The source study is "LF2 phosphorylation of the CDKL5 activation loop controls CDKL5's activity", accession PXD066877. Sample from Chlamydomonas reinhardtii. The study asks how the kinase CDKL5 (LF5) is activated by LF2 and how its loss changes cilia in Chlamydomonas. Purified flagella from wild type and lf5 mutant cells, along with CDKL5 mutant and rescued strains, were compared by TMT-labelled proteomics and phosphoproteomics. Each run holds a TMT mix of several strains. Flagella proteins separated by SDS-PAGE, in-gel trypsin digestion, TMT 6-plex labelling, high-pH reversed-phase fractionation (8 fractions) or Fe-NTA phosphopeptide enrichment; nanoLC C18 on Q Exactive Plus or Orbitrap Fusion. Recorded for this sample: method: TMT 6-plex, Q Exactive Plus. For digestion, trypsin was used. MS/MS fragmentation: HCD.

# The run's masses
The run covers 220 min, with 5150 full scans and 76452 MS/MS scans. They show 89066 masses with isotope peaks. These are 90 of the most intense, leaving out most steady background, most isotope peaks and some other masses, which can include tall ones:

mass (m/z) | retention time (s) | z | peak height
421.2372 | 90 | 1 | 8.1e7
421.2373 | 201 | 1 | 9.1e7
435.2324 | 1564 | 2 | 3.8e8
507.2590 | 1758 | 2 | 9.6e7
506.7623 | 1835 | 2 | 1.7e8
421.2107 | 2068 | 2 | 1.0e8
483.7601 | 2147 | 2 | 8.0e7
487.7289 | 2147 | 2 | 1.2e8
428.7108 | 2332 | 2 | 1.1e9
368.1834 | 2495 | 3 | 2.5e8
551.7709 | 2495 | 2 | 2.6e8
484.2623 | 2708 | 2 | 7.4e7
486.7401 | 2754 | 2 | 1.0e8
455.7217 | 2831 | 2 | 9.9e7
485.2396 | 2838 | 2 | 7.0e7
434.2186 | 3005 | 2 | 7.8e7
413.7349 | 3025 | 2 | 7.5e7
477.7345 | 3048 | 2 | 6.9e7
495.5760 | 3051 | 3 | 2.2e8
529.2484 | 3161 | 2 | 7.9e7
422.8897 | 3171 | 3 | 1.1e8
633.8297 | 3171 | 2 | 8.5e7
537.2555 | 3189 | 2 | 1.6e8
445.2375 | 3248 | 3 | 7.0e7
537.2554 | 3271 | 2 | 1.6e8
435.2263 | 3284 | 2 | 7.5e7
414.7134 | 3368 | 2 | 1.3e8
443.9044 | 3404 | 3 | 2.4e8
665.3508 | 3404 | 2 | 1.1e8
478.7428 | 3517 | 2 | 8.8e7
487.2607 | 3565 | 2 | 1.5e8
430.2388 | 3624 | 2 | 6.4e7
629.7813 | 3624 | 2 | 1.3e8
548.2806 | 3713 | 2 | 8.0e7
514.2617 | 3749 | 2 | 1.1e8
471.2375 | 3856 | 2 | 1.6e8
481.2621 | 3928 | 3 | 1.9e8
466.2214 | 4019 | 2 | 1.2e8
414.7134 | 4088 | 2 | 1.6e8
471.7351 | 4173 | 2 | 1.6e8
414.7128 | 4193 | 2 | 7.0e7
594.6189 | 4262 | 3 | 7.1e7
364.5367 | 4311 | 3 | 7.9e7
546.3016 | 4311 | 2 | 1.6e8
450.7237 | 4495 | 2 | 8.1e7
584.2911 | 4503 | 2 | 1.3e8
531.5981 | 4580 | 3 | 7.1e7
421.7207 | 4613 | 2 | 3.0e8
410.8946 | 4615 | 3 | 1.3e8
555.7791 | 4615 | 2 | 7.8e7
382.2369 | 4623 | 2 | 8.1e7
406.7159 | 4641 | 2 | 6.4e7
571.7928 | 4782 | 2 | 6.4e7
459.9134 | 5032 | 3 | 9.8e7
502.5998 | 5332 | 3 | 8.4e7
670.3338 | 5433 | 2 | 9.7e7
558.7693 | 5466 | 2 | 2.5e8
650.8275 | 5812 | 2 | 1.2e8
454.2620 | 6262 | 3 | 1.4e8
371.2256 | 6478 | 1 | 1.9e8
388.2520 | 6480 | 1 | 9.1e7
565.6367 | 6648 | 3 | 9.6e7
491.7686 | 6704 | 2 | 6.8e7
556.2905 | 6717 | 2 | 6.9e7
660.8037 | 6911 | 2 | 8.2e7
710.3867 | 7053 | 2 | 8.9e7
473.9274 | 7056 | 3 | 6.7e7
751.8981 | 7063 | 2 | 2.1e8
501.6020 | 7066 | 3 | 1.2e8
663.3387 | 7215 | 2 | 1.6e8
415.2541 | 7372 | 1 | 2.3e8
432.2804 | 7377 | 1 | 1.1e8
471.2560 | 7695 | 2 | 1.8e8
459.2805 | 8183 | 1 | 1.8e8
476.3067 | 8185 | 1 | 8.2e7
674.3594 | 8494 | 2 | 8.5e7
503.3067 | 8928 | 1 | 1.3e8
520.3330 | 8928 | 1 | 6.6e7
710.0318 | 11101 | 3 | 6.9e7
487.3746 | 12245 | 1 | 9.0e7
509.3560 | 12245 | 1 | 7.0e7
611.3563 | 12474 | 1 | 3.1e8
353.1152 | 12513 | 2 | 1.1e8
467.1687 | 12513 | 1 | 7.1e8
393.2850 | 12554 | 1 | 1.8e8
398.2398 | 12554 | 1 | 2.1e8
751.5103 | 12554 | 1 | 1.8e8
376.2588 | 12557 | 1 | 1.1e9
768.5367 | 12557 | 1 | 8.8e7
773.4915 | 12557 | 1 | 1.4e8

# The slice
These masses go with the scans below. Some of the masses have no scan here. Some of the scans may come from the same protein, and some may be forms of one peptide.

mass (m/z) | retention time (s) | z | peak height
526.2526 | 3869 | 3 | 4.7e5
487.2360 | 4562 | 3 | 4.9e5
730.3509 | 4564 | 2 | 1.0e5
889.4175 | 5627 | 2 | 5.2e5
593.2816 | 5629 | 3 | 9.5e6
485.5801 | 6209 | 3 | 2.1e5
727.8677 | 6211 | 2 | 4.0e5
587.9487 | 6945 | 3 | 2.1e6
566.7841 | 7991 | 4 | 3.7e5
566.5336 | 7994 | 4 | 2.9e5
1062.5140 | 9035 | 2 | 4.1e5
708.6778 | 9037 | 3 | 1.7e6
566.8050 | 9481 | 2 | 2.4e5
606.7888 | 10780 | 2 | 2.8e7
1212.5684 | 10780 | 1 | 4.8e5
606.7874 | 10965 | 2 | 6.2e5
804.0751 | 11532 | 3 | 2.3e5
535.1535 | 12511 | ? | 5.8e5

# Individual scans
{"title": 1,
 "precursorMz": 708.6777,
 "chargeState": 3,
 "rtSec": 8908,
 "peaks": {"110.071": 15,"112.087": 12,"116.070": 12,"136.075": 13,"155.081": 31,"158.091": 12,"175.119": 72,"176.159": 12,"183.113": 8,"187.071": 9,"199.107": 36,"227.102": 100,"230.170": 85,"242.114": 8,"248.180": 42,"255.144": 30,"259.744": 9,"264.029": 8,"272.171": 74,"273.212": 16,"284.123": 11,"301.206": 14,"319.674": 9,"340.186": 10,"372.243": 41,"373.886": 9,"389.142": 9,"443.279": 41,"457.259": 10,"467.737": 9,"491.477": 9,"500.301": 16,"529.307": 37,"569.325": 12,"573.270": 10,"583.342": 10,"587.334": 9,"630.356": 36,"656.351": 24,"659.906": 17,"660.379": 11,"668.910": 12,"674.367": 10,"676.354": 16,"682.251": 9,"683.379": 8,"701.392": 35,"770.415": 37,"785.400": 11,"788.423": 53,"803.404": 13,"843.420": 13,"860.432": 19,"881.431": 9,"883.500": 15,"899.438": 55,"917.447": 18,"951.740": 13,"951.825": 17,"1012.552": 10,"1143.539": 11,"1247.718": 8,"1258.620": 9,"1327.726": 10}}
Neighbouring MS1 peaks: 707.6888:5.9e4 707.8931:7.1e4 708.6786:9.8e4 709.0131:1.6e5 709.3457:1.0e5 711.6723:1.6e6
Matches:
* [+229.1629]-AAAGSSEGGPELS[+79.9663]ATGTVPR, very high
From: Uncharacterized protein (CHLRE_14g624900v5, A8IUF4)
Fragment matches:
mz,ion
175.119,y1
272.171,y2
529.307,y5
630.356,y6
701.392,y7
301.206,b1
372.243,b2
443.279,b3
500.301,b4
587.334,b5
674.367,b6
803.404,b7
860.432,b8
917.447,b9
1143.539,b11
158.091,y1-NH3
255.144,y2-NH3
683.379,y7-H2O
770.415,y8-H3PO4
883.500,y9-H3PO4
569.325,b5-H2O
656.351,b6-H2O
785.400,b7-H2O
899.438,b9-H2O
273.212,a1
155.081,internal GP
187.071,internal EG
199.107,internal PE-CO
227.102,internal PE
284.123,internal GPE
340.186,internal PEL
112.087,imm R-NH3
230.170,whole tag

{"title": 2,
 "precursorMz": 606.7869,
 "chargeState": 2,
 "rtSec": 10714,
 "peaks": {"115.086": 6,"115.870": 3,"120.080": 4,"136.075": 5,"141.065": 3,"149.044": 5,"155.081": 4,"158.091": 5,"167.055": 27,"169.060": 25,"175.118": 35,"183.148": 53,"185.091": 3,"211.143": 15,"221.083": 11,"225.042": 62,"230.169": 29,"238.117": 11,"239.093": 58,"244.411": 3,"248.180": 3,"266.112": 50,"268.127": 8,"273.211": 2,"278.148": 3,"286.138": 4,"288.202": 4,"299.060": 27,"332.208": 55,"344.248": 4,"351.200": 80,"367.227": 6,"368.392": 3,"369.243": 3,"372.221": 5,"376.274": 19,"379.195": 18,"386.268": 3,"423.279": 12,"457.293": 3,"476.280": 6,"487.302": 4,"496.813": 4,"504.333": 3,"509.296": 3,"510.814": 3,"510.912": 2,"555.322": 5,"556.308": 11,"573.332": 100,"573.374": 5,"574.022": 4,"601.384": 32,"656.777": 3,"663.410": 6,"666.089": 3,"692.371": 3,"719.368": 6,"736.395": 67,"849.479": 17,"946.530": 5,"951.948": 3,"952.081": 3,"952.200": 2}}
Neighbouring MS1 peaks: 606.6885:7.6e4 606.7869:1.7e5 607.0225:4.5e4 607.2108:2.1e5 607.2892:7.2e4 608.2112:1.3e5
Matches:
* [+42.0106]-S[+79.9663]GPIYPSTLR, very high
From: Uncharacterized protein (CHLRE_02g144450v5, A8J0T8)
Fragment matches:
mz,ion
175.118,y1
288.202,y2
476.280,y4
573.332,y5
736.395,y6
849.479,y7
946.530,y8
158.091,y1-NH3
372.221,y3-NH3
555.322,y5-H2O
556.308,y5-NH3
719.368,y6-NH3
169.060,b2-H3PO4
266.112,b3-H3PO4
379.195,b4-H3PO4
268.127,internal PST-H2O
286.138,internal PST
136.075,imm Y

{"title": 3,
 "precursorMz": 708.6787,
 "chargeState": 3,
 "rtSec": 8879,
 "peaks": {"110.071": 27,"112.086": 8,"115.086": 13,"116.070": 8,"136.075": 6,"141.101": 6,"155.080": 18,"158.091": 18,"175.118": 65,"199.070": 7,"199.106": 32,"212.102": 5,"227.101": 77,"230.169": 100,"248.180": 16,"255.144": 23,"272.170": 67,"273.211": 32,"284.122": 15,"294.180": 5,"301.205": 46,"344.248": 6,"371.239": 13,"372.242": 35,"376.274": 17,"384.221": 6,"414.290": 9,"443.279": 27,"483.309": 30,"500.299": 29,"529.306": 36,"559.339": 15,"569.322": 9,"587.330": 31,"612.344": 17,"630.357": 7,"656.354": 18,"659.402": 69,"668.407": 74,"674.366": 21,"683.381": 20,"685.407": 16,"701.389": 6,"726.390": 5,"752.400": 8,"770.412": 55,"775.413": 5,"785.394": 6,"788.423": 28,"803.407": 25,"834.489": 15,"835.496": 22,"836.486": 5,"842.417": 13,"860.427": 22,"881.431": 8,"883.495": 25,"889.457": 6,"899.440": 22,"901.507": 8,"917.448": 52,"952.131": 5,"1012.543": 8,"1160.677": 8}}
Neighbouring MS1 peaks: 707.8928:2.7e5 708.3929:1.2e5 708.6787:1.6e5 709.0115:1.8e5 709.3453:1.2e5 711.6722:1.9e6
The same precursor as scan 1 and at about the same time. Shared peaks include scan 1's b7, b8, b9, y1, y2, y5, y6 and y7.
Matches:
* [+229.1629]-AAAGSSEGGPELS[+79.9663]ATGTVPR, moderate
* [+229.1629]-AAAGSSEGGPELSAT[+79.9663]GTVPR, very low
From: Uncharacterized protein (CHLRE_14g624900v5, A8IUF4)
Fragment matches for the leading candidate:
mz,ion
175.118,y1
272.170,y2
371.239,y3
529.306,y5
630.357,y6
701.389,y7
301.205,b1
372.242,b2
443.279,b3
500.299,b4
587.330,b5
674.366,b6
803.407,b7
860.427,b8
917.448,b9
158.091,y1-NH3
255.144,y2-NH3
612.344,y6-H2O
683.381,y7-H2O
770.412,y8-H3PO4
883.495,y9-H3PO4
1012.543,y10-H3PO4
569.322,b5-H2O
656.354,b6-H2O
785.394,b7-H2O
842.417,b8-H2O
899.440,b9-H2O
273.211,a1
344.248,a2
559.339,a5
775.413,a7
889.457,a9
155.080,internal GP
199.106,internal PE-CO
212.102,internal GGP
227.101,internal PE
284.122,internal GPE
112.086,imm R-NH3
230.169,whole tag

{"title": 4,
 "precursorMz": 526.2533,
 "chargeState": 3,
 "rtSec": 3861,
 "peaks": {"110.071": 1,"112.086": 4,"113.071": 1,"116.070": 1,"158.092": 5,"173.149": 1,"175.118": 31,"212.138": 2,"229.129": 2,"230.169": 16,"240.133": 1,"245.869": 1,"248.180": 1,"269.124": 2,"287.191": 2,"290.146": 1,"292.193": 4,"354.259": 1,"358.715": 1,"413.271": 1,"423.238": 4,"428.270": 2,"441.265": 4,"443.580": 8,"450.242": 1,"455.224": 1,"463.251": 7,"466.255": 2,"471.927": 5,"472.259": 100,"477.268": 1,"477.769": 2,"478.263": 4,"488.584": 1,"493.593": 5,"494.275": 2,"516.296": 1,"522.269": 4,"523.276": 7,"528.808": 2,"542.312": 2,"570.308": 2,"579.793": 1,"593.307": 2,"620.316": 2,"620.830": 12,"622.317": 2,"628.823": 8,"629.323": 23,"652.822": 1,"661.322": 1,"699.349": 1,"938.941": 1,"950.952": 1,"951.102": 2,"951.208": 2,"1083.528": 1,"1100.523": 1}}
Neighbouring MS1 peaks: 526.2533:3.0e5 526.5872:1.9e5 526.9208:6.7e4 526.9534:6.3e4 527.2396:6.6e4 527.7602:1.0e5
Matches: not identified

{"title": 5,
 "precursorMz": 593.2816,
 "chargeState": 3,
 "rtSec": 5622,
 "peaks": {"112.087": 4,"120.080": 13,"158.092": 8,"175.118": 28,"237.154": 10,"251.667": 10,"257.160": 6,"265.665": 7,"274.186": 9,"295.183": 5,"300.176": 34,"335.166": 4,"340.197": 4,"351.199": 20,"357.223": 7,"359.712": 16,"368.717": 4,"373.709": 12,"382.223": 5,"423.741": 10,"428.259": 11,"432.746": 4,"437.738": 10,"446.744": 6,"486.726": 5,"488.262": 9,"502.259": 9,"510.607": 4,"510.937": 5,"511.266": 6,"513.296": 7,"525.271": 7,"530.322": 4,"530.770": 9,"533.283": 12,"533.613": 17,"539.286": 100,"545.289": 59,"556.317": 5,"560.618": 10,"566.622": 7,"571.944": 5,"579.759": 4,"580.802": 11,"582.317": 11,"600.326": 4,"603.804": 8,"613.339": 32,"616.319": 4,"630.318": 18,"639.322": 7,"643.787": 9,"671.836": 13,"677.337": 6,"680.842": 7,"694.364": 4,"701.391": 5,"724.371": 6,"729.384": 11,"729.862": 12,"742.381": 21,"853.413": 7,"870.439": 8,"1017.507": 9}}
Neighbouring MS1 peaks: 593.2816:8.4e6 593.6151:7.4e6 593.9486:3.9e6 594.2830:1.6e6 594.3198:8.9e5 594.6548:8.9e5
Matches:
* [+229.1629]-SRGS[+79.9663]FQEGQAM[+15.9949]VR, very high
From: Uncharacterized protein (CHLRE_02g144450v5, A8J0T8)
Fragment matches:
mz,ion
175.118,y1
274.186,y2
677.337,y6
237.154,b2++
530.322,b3
265.665,b3++
486.726,b6++
579.759,b8++
643.787,b9++
158.092,y1-NH3
257.160,y2-NH3
357.223,y3-CH4SO
428.259,y4-CH4SO
556.317,y5-CH4SO
613.339,y6-CH4SO
742.381,y7-CH4SO
870.439,y8-CH4SO
1017.507,y9-CH4SO
513.296,b3-NH3
300.176,b4-H3PO4++
373.709,b5-H3PO4++
437.738,b6-H3PO4++
502.259,b7-H3PO4++
530.770,b8-H3PO4++
630.318,b10-H3PO4++
560.618,prec-H3PO4+++
571.944,prec-CH4SO+++
112.087,imm R-NH3
120.080,imm F

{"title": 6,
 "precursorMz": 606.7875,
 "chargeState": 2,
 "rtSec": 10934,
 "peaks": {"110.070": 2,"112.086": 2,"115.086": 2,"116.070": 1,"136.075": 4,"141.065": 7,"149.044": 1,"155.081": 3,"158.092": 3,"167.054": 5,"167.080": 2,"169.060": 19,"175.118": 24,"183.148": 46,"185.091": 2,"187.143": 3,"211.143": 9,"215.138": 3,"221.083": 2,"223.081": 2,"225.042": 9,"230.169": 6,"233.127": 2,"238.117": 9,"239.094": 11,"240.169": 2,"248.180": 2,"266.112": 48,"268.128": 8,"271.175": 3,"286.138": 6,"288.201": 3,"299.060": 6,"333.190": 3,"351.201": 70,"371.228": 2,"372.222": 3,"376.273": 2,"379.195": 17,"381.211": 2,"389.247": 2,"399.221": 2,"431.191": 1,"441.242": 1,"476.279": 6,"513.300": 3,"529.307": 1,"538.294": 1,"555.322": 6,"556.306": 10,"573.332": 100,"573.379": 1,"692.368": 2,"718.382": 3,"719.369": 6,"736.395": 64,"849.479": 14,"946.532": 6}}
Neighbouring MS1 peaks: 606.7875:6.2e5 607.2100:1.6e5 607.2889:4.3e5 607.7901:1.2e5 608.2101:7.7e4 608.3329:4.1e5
Same precursor as scan 2, but 4 min later. The peaks in common include scan 2's y1, y2, y4, y5, y6, y7 and y8.
Matches:
* [+42.0106]-S[+79.9663]GPIYPSTLR, very high
From: Uncharacterized protein (CHLRE_02g144450v5, A8J0T8)
Fragment matches:
mz,ion
175.118,y1
288.201,y2
389.247,y3
476.279,y4
573.332,y5
736.395,y6
849.479,y7
946.532,y8
158.092,y1-NH3
271.175,y2-NH3
372.222,y3-NH3
555.322,y5-H2O
556.306,y5-NH3
718.382,y6-H2O
719.369,y6-NH3
169.060,b2-H3PO4
266.112,b3-H3PO4
379.195,b4-H3PO4
155.081,internal GP
167.080,internal PS-H2O
183.148,internal PI-CO
185.091,internal PS
187.143,internal TL-CO
211.143,internal PI
215.138,internal TL
268.128,internal PST-H2O
286.138,internal PST
399.221,internal PSTL
112.086,imm R-NH3
136.075,imm Y

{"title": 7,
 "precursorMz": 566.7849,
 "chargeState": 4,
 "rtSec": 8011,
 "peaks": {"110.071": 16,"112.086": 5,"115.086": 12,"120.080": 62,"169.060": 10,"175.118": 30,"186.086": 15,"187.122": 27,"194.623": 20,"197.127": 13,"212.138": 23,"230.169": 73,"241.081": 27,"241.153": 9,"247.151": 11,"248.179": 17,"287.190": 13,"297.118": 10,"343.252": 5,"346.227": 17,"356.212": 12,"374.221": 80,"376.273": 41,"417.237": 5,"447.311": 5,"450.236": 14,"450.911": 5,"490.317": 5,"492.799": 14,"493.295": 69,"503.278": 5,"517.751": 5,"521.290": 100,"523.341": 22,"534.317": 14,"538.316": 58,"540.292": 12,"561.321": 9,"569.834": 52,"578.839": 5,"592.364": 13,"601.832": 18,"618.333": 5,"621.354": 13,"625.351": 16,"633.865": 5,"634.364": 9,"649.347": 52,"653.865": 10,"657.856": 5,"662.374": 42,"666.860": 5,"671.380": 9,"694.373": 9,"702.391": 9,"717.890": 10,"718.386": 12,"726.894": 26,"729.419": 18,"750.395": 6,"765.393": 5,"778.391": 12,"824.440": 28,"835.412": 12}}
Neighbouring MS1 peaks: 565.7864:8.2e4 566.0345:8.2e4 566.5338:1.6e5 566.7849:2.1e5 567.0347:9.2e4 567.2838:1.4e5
Matches:
* [+229.1629]-GSFQEGQAM[+15.9949]VRHS[+79.9663]FK[+229.1629] via the M+1 peak, very high
From: Uncharacterized protein (CHLRE_02g144450v5, A8J0T8)
Fragment matches:
mz,ion
376.273,y1
523.341,y2
287.190,b1
374.221,b2
521.290,b3
649.347,b4
778.391,b5
835.412,b6
592.364,y3-H3PO4
729.419,y4-H3PO4
492.799,y6-H3PO4++
601.832,y8-H3PO4++
694.373,y10-H3PO4++
356.212,b2-H2O
503.278,b3-H2O
346.227,a2
493.295,a3
621.354,a4
750.395,a5
186.086,internal GQ
110.071,imm H
112.086,imm R-NH3
120.080,imm F
230.169,whole tag

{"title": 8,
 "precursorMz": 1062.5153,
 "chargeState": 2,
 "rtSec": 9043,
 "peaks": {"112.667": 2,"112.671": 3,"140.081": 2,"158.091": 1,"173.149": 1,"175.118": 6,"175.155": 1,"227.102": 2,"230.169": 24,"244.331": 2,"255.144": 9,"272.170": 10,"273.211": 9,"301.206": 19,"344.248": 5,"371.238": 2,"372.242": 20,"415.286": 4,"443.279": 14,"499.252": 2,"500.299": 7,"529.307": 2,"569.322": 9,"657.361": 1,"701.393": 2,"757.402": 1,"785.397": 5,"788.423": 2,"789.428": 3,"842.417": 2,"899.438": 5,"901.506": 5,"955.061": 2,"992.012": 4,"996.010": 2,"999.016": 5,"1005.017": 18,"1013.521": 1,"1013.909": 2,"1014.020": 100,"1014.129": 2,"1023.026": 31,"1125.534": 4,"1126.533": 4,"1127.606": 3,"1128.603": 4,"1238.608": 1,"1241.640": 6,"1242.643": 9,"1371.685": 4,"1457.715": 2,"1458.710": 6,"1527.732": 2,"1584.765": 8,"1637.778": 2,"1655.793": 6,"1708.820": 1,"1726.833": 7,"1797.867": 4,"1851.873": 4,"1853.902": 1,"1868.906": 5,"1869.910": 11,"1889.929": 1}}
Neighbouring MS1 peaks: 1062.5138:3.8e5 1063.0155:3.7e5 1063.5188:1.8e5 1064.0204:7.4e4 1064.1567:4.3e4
The same neutral mass as scan 1, in a different charge state, but 2 min later. A modification may sit on another residue here, which would move the fragments between the two sites. Shared peaks include scan 1's b1, b2, b3, b4, y1, y2, y5 and y7.
Matches:
* [+229.1629]-AAAGS[+79.9663]SEGGPELSATGTVPR, high
From: Uncharacterized protein (CHLRE_14g624900v5, A8IUF4)
Fragment matches:
mz,ion
175.118,y1
272.170,y2
371.238,y3
529.307,y5
701.393,y7
788.423,y8
901.506,y9
1127.606,y11
1241.640,y13
1457.715,y15
301.206,b1
372.242,b2
443.279,b3
500.299,b4
158.091,y1-NH3
255.144,y2-NH3
569.322,b5-H3PO4
785.397,b7-H3PO4
842.417,b8-H3PO4
899.438,b9-H3PO4
1125.534,b11-H3PO4
1238.608,b12-H3PO4
1655.793,b17-H3PO4
273.211,a1
344.248,a2
415.286,a3
1013.521,prec-H3PO4++
230.169,whole tag
1126.533,b11-H3PO4 iso1
1128.603,y11 iso1

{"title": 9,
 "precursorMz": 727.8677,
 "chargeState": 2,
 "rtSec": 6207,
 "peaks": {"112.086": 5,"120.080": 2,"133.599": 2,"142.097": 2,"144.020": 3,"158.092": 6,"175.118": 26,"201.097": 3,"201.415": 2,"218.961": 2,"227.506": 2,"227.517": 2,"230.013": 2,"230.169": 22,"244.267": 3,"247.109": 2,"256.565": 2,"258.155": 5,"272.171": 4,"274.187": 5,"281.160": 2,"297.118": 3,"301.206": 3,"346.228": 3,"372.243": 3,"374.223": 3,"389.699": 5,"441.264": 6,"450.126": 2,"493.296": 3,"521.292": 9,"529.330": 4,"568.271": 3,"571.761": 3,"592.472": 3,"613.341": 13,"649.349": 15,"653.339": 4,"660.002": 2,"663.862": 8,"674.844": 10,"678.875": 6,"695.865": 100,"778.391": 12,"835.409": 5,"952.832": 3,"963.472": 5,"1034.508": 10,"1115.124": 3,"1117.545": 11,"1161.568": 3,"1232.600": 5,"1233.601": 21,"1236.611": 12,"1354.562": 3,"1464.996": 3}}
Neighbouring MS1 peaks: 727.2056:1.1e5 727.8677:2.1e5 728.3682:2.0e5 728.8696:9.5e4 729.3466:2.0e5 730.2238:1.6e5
Matches:
* [+229.1629]-GSFQEGQAM[+15.9949]VR, very high
From: Uncharacterized protein (CHLRE_02g144450v5, A8J0T8)
Fragment matches:
mz,ion
175.118,y1
274.187,y2
374.223,b2
521.292,b3
649.349,b4
778.391,b5
835.409,b6
963.472,b7
1034.508,b8
158.092,y1-NH3
613.341,y6-CH4SO
1117.545,b9-CH4SO
346.228,a2
493.296,a3
695.865,prec-CH4SO++
112.086,imm R-NH3
120.080,imm F
230.169,whole tag

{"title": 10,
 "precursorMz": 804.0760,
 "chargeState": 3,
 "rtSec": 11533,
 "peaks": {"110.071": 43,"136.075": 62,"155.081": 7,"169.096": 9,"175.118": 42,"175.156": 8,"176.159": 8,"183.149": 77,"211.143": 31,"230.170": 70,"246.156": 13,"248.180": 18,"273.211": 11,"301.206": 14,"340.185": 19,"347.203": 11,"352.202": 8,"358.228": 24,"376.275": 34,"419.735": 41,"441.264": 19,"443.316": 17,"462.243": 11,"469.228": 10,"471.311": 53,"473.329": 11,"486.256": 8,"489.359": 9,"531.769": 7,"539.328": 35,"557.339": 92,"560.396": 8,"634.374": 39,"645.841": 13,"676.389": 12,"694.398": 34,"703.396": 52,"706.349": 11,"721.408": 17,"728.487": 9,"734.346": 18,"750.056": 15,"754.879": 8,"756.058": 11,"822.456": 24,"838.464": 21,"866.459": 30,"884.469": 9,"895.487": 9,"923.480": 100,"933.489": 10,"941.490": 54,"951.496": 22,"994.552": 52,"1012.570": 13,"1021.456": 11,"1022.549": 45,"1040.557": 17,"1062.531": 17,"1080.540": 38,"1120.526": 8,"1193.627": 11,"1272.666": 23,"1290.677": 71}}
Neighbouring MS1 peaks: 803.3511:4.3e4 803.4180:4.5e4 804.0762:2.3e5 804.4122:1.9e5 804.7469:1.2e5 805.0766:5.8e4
Matches:
* [+229.1629]-AGLYS[+79.9663]YGVPIEEQHPITAR, very high
From: Uncharacterized protein (CHLRE_02g144450v5, A8J0T8)
Fragment matches:
mz,ion
175.118,y1
246.156,y2
347.203,y3
557.339,y5
694.398,y6
822.456,y7
951.496,y8
1080.540,y9
1193.627,y10
1290.677,y11
645.841,y11++
301.206,b1
358.228,b2
471.311,b3
634.374,b4
1021.456,b7
1120.526,b8
539.328,y5-H2O
676.389,y6-H2O
933.489,y8-H2O
1062.531,y9-H2O
531.769,y9-H2O++
1272.666,y11-H2O
703.396,b5-H3PO4
866.459,b6-H3PO4
923.480,b7-H3PO4
1022.549,b8-H3PO4
273.211,a1
443.316,a3
183.149,internal PI-CO
211.143,internal PI
340.185,internal PIE
469.228,internal PIEE
734.346,internal PIEEQH
110.071,imm H
136.075,imm Y
230.170,whole tag

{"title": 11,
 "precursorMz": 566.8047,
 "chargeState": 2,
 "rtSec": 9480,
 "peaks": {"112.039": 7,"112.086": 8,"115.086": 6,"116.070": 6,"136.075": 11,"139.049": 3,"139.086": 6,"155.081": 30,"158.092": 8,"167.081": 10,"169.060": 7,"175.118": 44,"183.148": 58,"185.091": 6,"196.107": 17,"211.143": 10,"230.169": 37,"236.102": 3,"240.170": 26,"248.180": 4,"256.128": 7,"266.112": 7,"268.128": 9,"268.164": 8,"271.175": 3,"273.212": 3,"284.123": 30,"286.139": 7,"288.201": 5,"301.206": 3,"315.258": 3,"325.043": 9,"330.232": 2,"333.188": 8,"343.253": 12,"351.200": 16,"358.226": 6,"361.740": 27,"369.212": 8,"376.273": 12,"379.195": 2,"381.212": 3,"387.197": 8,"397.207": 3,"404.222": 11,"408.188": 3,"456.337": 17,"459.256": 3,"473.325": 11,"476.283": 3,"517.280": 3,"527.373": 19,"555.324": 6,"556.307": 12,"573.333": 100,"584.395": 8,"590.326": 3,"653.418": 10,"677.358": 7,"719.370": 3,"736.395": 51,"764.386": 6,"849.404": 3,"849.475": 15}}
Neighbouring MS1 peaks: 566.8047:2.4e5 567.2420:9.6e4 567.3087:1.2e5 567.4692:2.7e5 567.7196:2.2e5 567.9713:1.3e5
Relative to scan 2, the neutral mass is about 79.96 Da lighter. Shared peaks include that scan's y1, y2, y4, y5, y6 and y7.
Matches:
* [+42.0106]-SGPIYPSTLR, very high
From: Uncharacterized protein (CHLRE_02g144450v5, A8J0T8)
Fragment matches:
mz,ion
175.118,y1
288.201,y2
476.283,y4
573.333,y5
736.395,y6
849.475,y7
284.123,b3
397.207,b4
158.092,y1-NH3
271.175,y2-NH3
459.256,y4-NH3
555.324,y5-H2O
556.307,y5-NH3
719.370,y6-NH3
169.060,b2-H2O
266.112,b3-H2O
379.195,b4-H2O
256.128,a3
369.212,a4
155.081,internal GP
167.081,internal PS-H2O
183.148,internal PI-CO
185.091,internal PS
211.143,internal PI
268.128,internal PST-H2O
268.164,internal GPI
286.139,internal PST
112.086,imm R-NH3
136.075,imm Y

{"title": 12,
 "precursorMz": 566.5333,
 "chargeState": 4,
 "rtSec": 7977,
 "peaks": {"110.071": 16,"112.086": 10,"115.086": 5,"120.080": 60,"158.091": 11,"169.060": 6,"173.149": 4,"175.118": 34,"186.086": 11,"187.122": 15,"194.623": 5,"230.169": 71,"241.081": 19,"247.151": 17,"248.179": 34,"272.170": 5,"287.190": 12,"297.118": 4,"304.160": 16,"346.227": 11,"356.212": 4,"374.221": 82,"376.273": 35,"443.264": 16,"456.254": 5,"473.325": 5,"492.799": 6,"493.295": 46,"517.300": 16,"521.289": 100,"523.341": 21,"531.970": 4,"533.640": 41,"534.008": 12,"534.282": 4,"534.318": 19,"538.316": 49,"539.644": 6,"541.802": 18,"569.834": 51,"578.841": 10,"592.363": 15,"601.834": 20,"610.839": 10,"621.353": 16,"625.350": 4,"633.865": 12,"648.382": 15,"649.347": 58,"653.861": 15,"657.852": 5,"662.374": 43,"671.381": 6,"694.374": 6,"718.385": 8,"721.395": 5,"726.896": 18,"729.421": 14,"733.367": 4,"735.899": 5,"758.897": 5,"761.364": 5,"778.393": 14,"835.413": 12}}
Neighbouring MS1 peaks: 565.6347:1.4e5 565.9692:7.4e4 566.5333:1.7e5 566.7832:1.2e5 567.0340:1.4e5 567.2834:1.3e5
Against scan 9, this peptide measures about 808.38 Da heavier. Recurring here: that scan's b2, b3, b4, b5 and b6.
Matches:
* [+229.1629]-GSFQEGQAM[+15.9949]VRHS[+79.9663]FK[+229.1629], very high
From: Uncharacterized protein (CHLRE_02g144450v5, A8J0T8)
Fragment matches:
mz,ion
376.273,y1
523.341,y2
287.190,b1
374.221,b2
521.289,b3
649.347,b4
778.393,b5
835.413,b6
592.363,y3-H3PO4
729.421,y4-H3PO4
443.264,y5-H3PO4++
492.799,y6-H3PO4++
601.834,y8-H3PO4++
694.374,y10-H3PO4++
758.897,y11-H3PO4++
356.212,b2-H2O
761.364,b5-NH3
346.227,a2
493.295,a3
621.353,a4
158.091,internal GQ-CO
186.086,internal GQ
110.071,imm H
112.086,imm R-NH3
120.080,imm F
230.169,whole tag

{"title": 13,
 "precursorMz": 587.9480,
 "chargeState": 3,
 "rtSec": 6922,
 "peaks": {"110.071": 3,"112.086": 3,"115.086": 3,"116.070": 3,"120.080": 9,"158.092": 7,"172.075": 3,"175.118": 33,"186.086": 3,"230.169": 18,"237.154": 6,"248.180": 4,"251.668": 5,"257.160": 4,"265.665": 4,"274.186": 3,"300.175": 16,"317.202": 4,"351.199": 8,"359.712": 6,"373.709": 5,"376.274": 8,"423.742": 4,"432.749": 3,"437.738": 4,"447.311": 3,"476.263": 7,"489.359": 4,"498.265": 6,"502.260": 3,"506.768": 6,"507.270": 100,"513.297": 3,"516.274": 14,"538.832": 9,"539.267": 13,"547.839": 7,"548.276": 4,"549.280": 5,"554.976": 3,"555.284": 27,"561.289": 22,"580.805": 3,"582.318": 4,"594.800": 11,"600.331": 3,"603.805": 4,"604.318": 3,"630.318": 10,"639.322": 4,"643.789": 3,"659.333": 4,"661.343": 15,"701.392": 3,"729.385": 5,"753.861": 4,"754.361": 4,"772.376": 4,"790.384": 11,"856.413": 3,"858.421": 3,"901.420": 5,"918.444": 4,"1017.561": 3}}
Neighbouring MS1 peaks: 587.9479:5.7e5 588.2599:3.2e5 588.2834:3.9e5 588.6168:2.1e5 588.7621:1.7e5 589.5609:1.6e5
Against scan 5, this peptide measures about 16.00 Da lighter. The peaks in common include that scan's b2++, b3++, b9++, y1 and y2. Moved by the same mass: that scan's y6 to 661.343.
Matches:
* [+229.1629]-SRGS[+79.9663]FQEGQAMVR, very high
From: Uncharacterized protein (CHLRE_02g144450v5, A8J0T8)
Fragment matches:
mz,ion
175.118,y1
274.186,y2
476.263,y4
604.318,y5
661.343,y6
790.384,y7
918.444,y8
317.202,b1
237.154,b2++
265.665,b3++
643.789,b9++
158.092,y1-NH3
257.160,y2-NH3
772.376,y7-H2O
901.420,y8-NH3
513.297,b3-NH3
300.175,b4-H3PO4++
373.709,b5-H3PO4++
437.738,b6-H3PO4++
502.260,b7-H3PO4++
594.800,b9-H3PO4++
630.318,b10-H3PO4++
555.284,prec-H3PO4+++
112.086,imm R-NH3
120.080,imm F
230.169,whole tag

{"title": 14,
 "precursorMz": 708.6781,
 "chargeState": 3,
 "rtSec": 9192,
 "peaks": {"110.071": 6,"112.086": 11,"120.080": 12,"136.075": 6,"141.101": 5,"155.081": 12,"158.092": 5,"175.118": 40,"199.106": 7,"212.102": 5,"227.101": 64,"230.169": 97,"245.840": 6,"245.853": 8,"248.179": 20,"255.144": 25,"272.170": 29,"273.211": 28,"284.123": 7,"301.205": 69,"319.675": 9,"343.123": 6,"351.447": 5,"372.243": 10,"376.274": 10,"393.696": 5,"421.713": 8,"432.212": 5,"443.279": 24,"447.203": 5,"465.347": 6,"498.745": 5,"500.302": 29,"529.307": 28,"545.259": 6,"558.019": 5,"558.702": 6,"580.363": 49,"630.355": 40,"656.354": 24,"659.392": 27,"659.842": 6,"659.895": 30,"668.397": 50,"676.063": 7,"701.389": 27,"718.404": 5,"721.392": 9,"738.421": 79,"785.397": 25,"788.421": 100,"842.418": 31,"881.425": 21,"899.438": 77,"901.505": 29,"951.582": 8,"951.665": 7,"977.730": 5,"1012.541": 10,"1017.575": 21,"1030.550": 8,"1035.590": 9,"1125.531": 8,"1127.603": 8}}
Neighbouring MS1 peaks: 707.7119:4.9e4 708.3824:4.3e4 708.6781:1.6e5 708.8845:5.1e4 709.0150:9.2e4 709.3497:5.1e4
The same precursor as scan 1, but 5 min later. A modification may sit on another residue here, which would move the fragments between the two sites. Recurring here: that scan's b2, b3, b4, y1, y2, y5, y6 and y7.
Matches:
* [+229.1629]-AAAGS[+79.9663]SEGGPELSATGTVPR, moderate
* [+229.1629]-AAAGSS[+79.9663]EGGPELSATGTVPR, very low
From: Uncharacterized protein (CHLRE_14g624900v5, A8IUF4)
Fragment matches for the leading candidate:
mz,ion
175.118,y1
272.170,y2
529.307,y5
630.355,y6
701.389,y7
788.421,y8
901.505,y9
1030.550,y10
1127.603,y11
301.205,b1
372.243,b2
443.279,b3
500.302,b4
158.092,y1-NH3
255.144,y2-NH3
1012.541,y10-H2O
656.354,b6-H3PO4
785.397,b7-H3PO4
842.418,b8-H3PO4
899.438,b9-H3PO4
1125.531,b11-H3PO4
273.211,a1
155.081,internal GP
199.106,internal PE-CO
212.102,internal GGP
227.101,internal PE
284.123,internal GPE
112.086,imm R-NH3
230.169,whole tag

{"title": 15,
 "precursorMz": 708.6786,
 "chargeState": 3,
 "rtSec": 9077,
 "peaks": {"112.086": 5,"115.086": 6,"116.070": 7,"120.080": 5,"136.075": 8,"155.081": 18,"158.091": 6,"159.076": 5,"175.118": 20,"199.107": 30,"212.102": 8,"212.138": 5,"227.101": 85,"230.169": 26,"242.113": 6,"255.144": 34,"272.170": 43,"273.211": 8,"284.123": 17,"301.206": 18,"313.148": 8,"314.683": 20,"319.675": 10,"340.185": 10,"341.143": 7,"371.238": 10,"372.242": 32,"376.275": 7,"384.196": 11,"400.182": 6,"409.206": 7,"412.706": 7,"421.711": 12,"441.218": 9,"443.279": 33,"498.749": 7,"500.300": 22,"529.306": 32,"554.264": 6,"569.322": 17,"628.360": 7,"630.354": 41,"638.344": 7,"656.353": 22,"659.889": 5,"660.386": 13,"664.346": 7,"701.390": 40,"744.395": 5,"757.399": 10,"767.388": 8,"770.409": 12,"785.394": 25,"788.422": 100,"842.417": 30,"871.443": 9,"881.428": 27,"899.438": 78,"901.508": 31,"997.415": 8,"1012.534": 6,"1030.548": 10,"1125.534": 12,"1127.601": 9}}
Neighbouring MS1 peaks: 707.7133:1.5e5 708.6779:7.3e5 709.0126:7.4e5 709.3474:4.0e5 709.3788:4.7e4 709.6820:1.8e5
The same neutral mass as scan 8, at another charge. Shared peaks include that scan's y1, y2, y3, y5, y7, y8, y9 and y11.
Matches:
* [+229.1629]-AAAGS[+79.9663]SEGGPELSATGTVPR, moderate
* [+229.1629]-AAAGSS[+79.9663]EGGPELSATGTVPR, very low
From: Uncharacterized protein (CHLRE_14g624900v5, A8IUF4)
Fragment matches for the leading candidate:
mz,ion
175.118,y1
272.170,y2
371.238,y3
529.306,y5
630.354,y6
701.390,y7
788.422,y8
901.508,y9
1030.548,y10
1127.601,y11
301.206,b1
372.242,b2
443.279,b3
500.300,b4
997.415,b9
158.091,y1-NH3
255.144,y2-NH3
770.409,y8-H2O
1012.534,y10-H2O
569.322,b5-H3PO4
656.353,b6-H3PO4
785.394,b7-H3PO4
842.417,b8-H3PO4
899.438,b9-H3PO4
1125.534,b11-H3PO4
273.211,a1
155.081,internal GP
159.076,internal SA
199.107,internal PE-CO
212.102,internal GGP
227.101,internal PE
284.123,internal GPE
340.185,internal PEL
341.143,internal EGGP
112.086,imm R-NH3
230.169,whole tag

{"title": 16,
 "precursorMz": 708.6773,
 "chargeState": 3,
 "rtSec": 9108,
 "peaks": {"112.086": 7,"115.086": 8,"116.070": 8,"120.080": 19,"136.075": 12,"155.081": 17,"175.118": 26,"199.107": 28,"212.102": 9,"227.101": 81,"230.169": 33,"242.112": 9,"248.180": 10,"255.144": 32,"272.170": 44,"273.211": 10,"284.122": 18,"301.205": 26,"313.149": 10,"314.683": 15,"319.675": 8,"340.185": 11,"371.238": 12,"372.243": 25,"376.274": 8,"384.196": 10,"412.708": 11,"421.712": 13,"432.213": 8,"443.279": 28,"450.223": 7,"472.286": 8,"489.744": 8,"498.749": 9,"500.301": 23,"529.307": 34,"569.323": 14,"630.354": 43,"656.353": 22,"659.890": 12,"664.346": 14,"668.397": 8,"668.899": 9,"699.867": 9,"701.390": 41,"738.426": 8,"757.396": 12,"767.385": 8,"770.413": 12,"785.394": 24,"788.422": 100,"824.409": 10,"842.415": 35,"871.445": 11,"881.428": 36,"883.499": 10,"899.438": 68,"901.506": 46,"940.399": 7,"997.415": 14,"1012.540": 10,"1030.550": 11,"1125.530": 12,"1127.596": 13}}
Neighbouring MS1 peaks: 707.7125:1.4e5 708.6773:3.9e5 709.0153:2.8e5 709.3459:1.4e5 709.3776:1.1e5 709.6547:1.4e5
The same precursor as scan 1, but 3 min later. A modification may sit on another residue here, which would move the fragments between the two sites. The peaks in common include scan 1's b2, b3, b4, y1, y2, y5, y6 and y7.
Matches:
* [+229.1629]-AAAGS[+79.9663]SEGGPELSATGTVPR, moderate
* [+229.1629]-AAAGSS[+79.9663]EGGPELSATGTVPR, very low
From: Uncharacterized protein (CHLRE_14g624900v5, A8IUF4)
Fragment matches for the leading candidate:
mz,ion
175.118,y1
272.170,y2
371.238,y3
472.286,y4
529.307,y5
630.354,y6
701.390,y7
788.422,y8
901.506,y9
1030.550,y10
1127.596,y11
301.205,b1
372.243,b2
443.279,b3
500.301,b4
940.399,b8
997.415,b9
255.144,y2-NH3
770.413,y8-H2O
883.499,y9-H2O
1012.540,y10-H2O
569.323,b5-H3PO4
656.353,b6-H3PO4
785.394,b7-H3PO4
842.415,b8-H3PO4
899.438,b9-H3PO4
1125.530,b11-H3PO4
273.211,a1
155.081,internal GP
199.107,internal PE-CO
212.102,internal GGP
227.101,internal PE
284.122,internal GPE
340.185,internal PEL
112.086,imm R-NH3
230.169,whole tag

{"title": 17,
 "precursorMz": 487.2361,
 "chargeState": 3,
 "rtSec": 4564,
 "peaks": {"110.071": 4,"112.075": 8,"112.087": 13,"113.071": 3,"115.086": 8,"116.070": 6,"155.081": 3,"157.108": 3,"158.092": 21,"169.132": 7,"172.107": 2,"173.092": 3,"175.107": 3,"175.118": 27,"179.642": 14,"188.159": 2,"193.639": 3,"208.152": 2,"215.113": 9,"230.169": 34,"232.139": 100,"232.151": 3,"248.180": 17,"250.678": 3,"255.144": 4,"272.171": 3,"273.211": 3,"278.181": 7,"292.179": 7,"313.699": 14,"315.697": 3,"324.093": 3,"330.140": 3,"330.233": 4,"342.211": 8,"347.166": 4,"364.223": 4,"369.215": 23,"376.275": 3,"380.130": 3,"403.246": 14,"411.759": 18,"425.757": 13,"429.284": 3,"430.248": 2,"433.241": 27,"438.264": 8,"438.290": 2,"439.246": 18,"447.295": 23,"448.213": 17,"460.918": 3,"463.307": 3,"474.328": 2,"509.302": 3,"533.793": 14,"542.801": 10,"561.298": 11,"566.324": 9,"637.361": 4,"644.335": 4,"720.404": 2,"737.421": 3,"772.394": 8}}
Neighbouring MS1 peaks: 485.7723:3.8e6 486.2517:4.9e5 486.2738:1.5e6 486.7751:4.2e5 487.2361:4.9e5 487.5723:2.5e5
Matches:
* [+229.1629]-RGM[+15.9949]GAT[+79.9663]LTDGR, very high
From: Uncharacterized protein (CHLRE_02g144450v5, A8J0T8)
Fragment matches:
mz,ion
175.118,y1
232.139,y2
347.166,y3
448.213,y4
561.298,y5
193.639,b1++
157.108,y1-H2O
158.092,y1-NH3
215.113,y2-NH3
330.140,y3-NH3
644.335,y6-H3PO4
772.394,y8-H3PO4
112.087,imm R-NH3
230.169,whole tag

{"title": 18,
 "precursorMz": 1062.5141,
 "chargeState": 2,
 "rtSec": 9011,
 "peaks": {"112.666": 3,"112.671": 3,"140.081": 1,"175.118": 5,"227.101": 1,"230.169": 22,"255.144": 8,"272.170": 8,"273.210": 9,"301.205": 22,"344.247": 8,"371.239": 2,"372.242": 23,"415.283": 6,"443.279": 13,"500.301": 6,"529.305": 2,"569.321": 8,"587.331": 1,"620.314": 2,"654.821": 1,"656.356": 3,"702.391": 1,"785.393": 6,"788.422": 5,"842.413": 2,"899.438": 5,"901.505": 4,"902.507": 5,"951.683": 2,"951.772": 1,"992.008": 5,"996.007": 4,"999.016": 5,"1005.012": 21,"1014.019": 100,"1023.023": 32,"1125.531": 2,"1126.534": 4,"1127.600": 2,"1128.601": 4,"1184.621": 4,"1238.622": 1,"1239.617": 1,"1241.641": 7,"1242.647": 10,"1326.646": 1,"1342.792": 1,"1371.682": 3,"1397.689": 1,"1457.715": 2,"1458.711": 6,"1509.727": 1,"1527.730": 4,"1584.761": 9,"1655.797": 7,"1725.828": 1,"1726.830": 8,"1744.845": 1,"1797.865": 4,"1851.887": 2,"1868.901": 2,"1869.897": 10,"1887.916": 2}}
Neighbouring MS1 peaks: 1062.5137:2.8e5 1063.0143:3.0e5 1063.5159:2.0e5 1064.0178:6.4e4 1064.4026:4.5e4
Same neutral mass as scan 1, in a different charge state, but 2 min later. A modification may sit on another residue here, which would move the fragments between the two sites. Shared peaks include scan 1's b1, b2, b3, b4, y1, y2 and y5.
Matches:
* [+229.1629]-AAAGS[+79.9663]SEGGPELSATGTVPR, low
* [+229.1629]-AAAGSS[+79.9663]EGGPELSATGTVPR, low
From: Uncharacterized protein (CHLRE_14g624900v5, A8IUF4)
Fragment matches for the leading candidate:
mz,ion
175.118,y1
272.170,y2
371.239,y3
529.305,y5
788.422,y8
901.505,y9
1127.600,y11
1184.621,y12
1241.641,y13
1457.715,y15
301.205,b1
372.242,b2
443.279,b3
500.301,b4
255.144,y2-NH3
1725.828,y19-H3PO4
569.321,b5-H3PO4
656.356,b6-H3PO4
785.393,b7-H3PO4
842.413,b8-H3PO4
899.438,b9-H3PO4
1125.531,b11-H3PO4
1238.622,b12-H3PO4
1655.797,b17-H3PO4
273.210,a1
344.247,a2
415.283,a3
230.169,whole tag
1239.617,b12-H3PO4 iso1
1242.647,y13 iso1

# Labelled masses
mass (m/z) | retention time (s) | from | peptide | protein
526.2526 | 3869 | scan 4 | unknown | -
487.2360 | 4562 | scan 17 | [+229.1629]-RGM[+15.9949]GAT[+79.9663]LTDGR | Uncharacterized protein (A8J0T8)
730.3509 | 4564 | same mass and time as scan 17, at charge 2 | [+229.1629]-RGM[+15.9949]GAT[+79.9663]LTDGR | Uncharacterized protein (A8J0T8)
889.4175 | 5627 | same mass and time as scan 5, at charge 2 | [+229.1629]-SRGS[+79.9663]FQEGQAM[+15.9949]VR | Uncharacterized protein (A8J0T8)
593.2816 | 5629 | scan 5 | [+229.1629]-SRGS[+79.9663]FQEGQAM[+15.9949]VR | Uncharacterized protein (A8J0T8)
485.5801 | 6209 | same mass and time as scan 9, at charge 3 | [+229.1629]-GSFQEGQAM[+15.9949]VR | Uncharacterized protein (A8J0T8)
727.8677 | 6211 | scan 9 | [+229.1629]-GSFQEGQAM[+15.9949]VR | Uncharacterized protein (A8J0T8)
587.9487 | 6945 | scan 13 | [+229.1629]-SRGS[+79.9663]FQEGQAMVR | Uncharacterized protein (A8J0T8)
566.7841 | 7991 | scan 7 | [+229.1629]-GSFQEGQAM[+15.9949]VRHS[+79.9663]FK[+229.1629] via the M+1 peak | Uncharacterized protein (A8J0T8)
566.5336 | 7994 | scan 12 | [+229.1629]-GSFQEGQAM[+15.9949]VRHS[+79.9663]FK[+229.1629] | Uncharacterized protein (A8J0T8)
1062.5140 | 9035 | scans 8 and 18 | [+229.1629]-AAAGS[+79.9663]SEGGPELSATGTVPR | Uncharacterized protein (A8IUF4)
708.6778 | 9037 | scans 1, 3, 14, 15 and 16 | [+229.1629]-AAAGSSEGGPELS[+79.9663]ATGTVPR | Uncharacterized protein (A8IUF4)
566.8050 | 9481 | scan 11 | [+42.0106]-SGPIYPSTLR | Uncharacterized protein (A8J0T8)
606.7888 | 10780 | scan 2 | [+42.0106]-S[+79.9663]GPIYPSTLR | Uncharacterized protein (A8J0T8)
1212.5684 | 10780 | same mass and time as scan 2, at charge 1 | [+42.0106]-S[+79.9663]GPIYPSTLR | Uncharacterized protein (A8J0T8)
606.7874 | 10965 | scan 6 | [+42.0106]-S[+79.9663]GPIYPSTLR | Uncharacterized protein (A8J0T8)
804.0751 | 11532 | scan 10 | [+229.1629]-AGLYS[+79.9663]YGVPIEEQHPITAR | Uncharacterized protein (A8J0T8)
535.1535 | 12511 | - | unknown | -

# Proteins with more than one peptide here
- Scans 2, 5, 6, 7, 9, 10, 11, 12, 13 and 17: 6 peptides of Uncharacterized protein (CHLRE_02g144450v5, A8J0T8). These scans cover residues 2-11, 55-71, 91-109 and 183-193 of its 196 residues.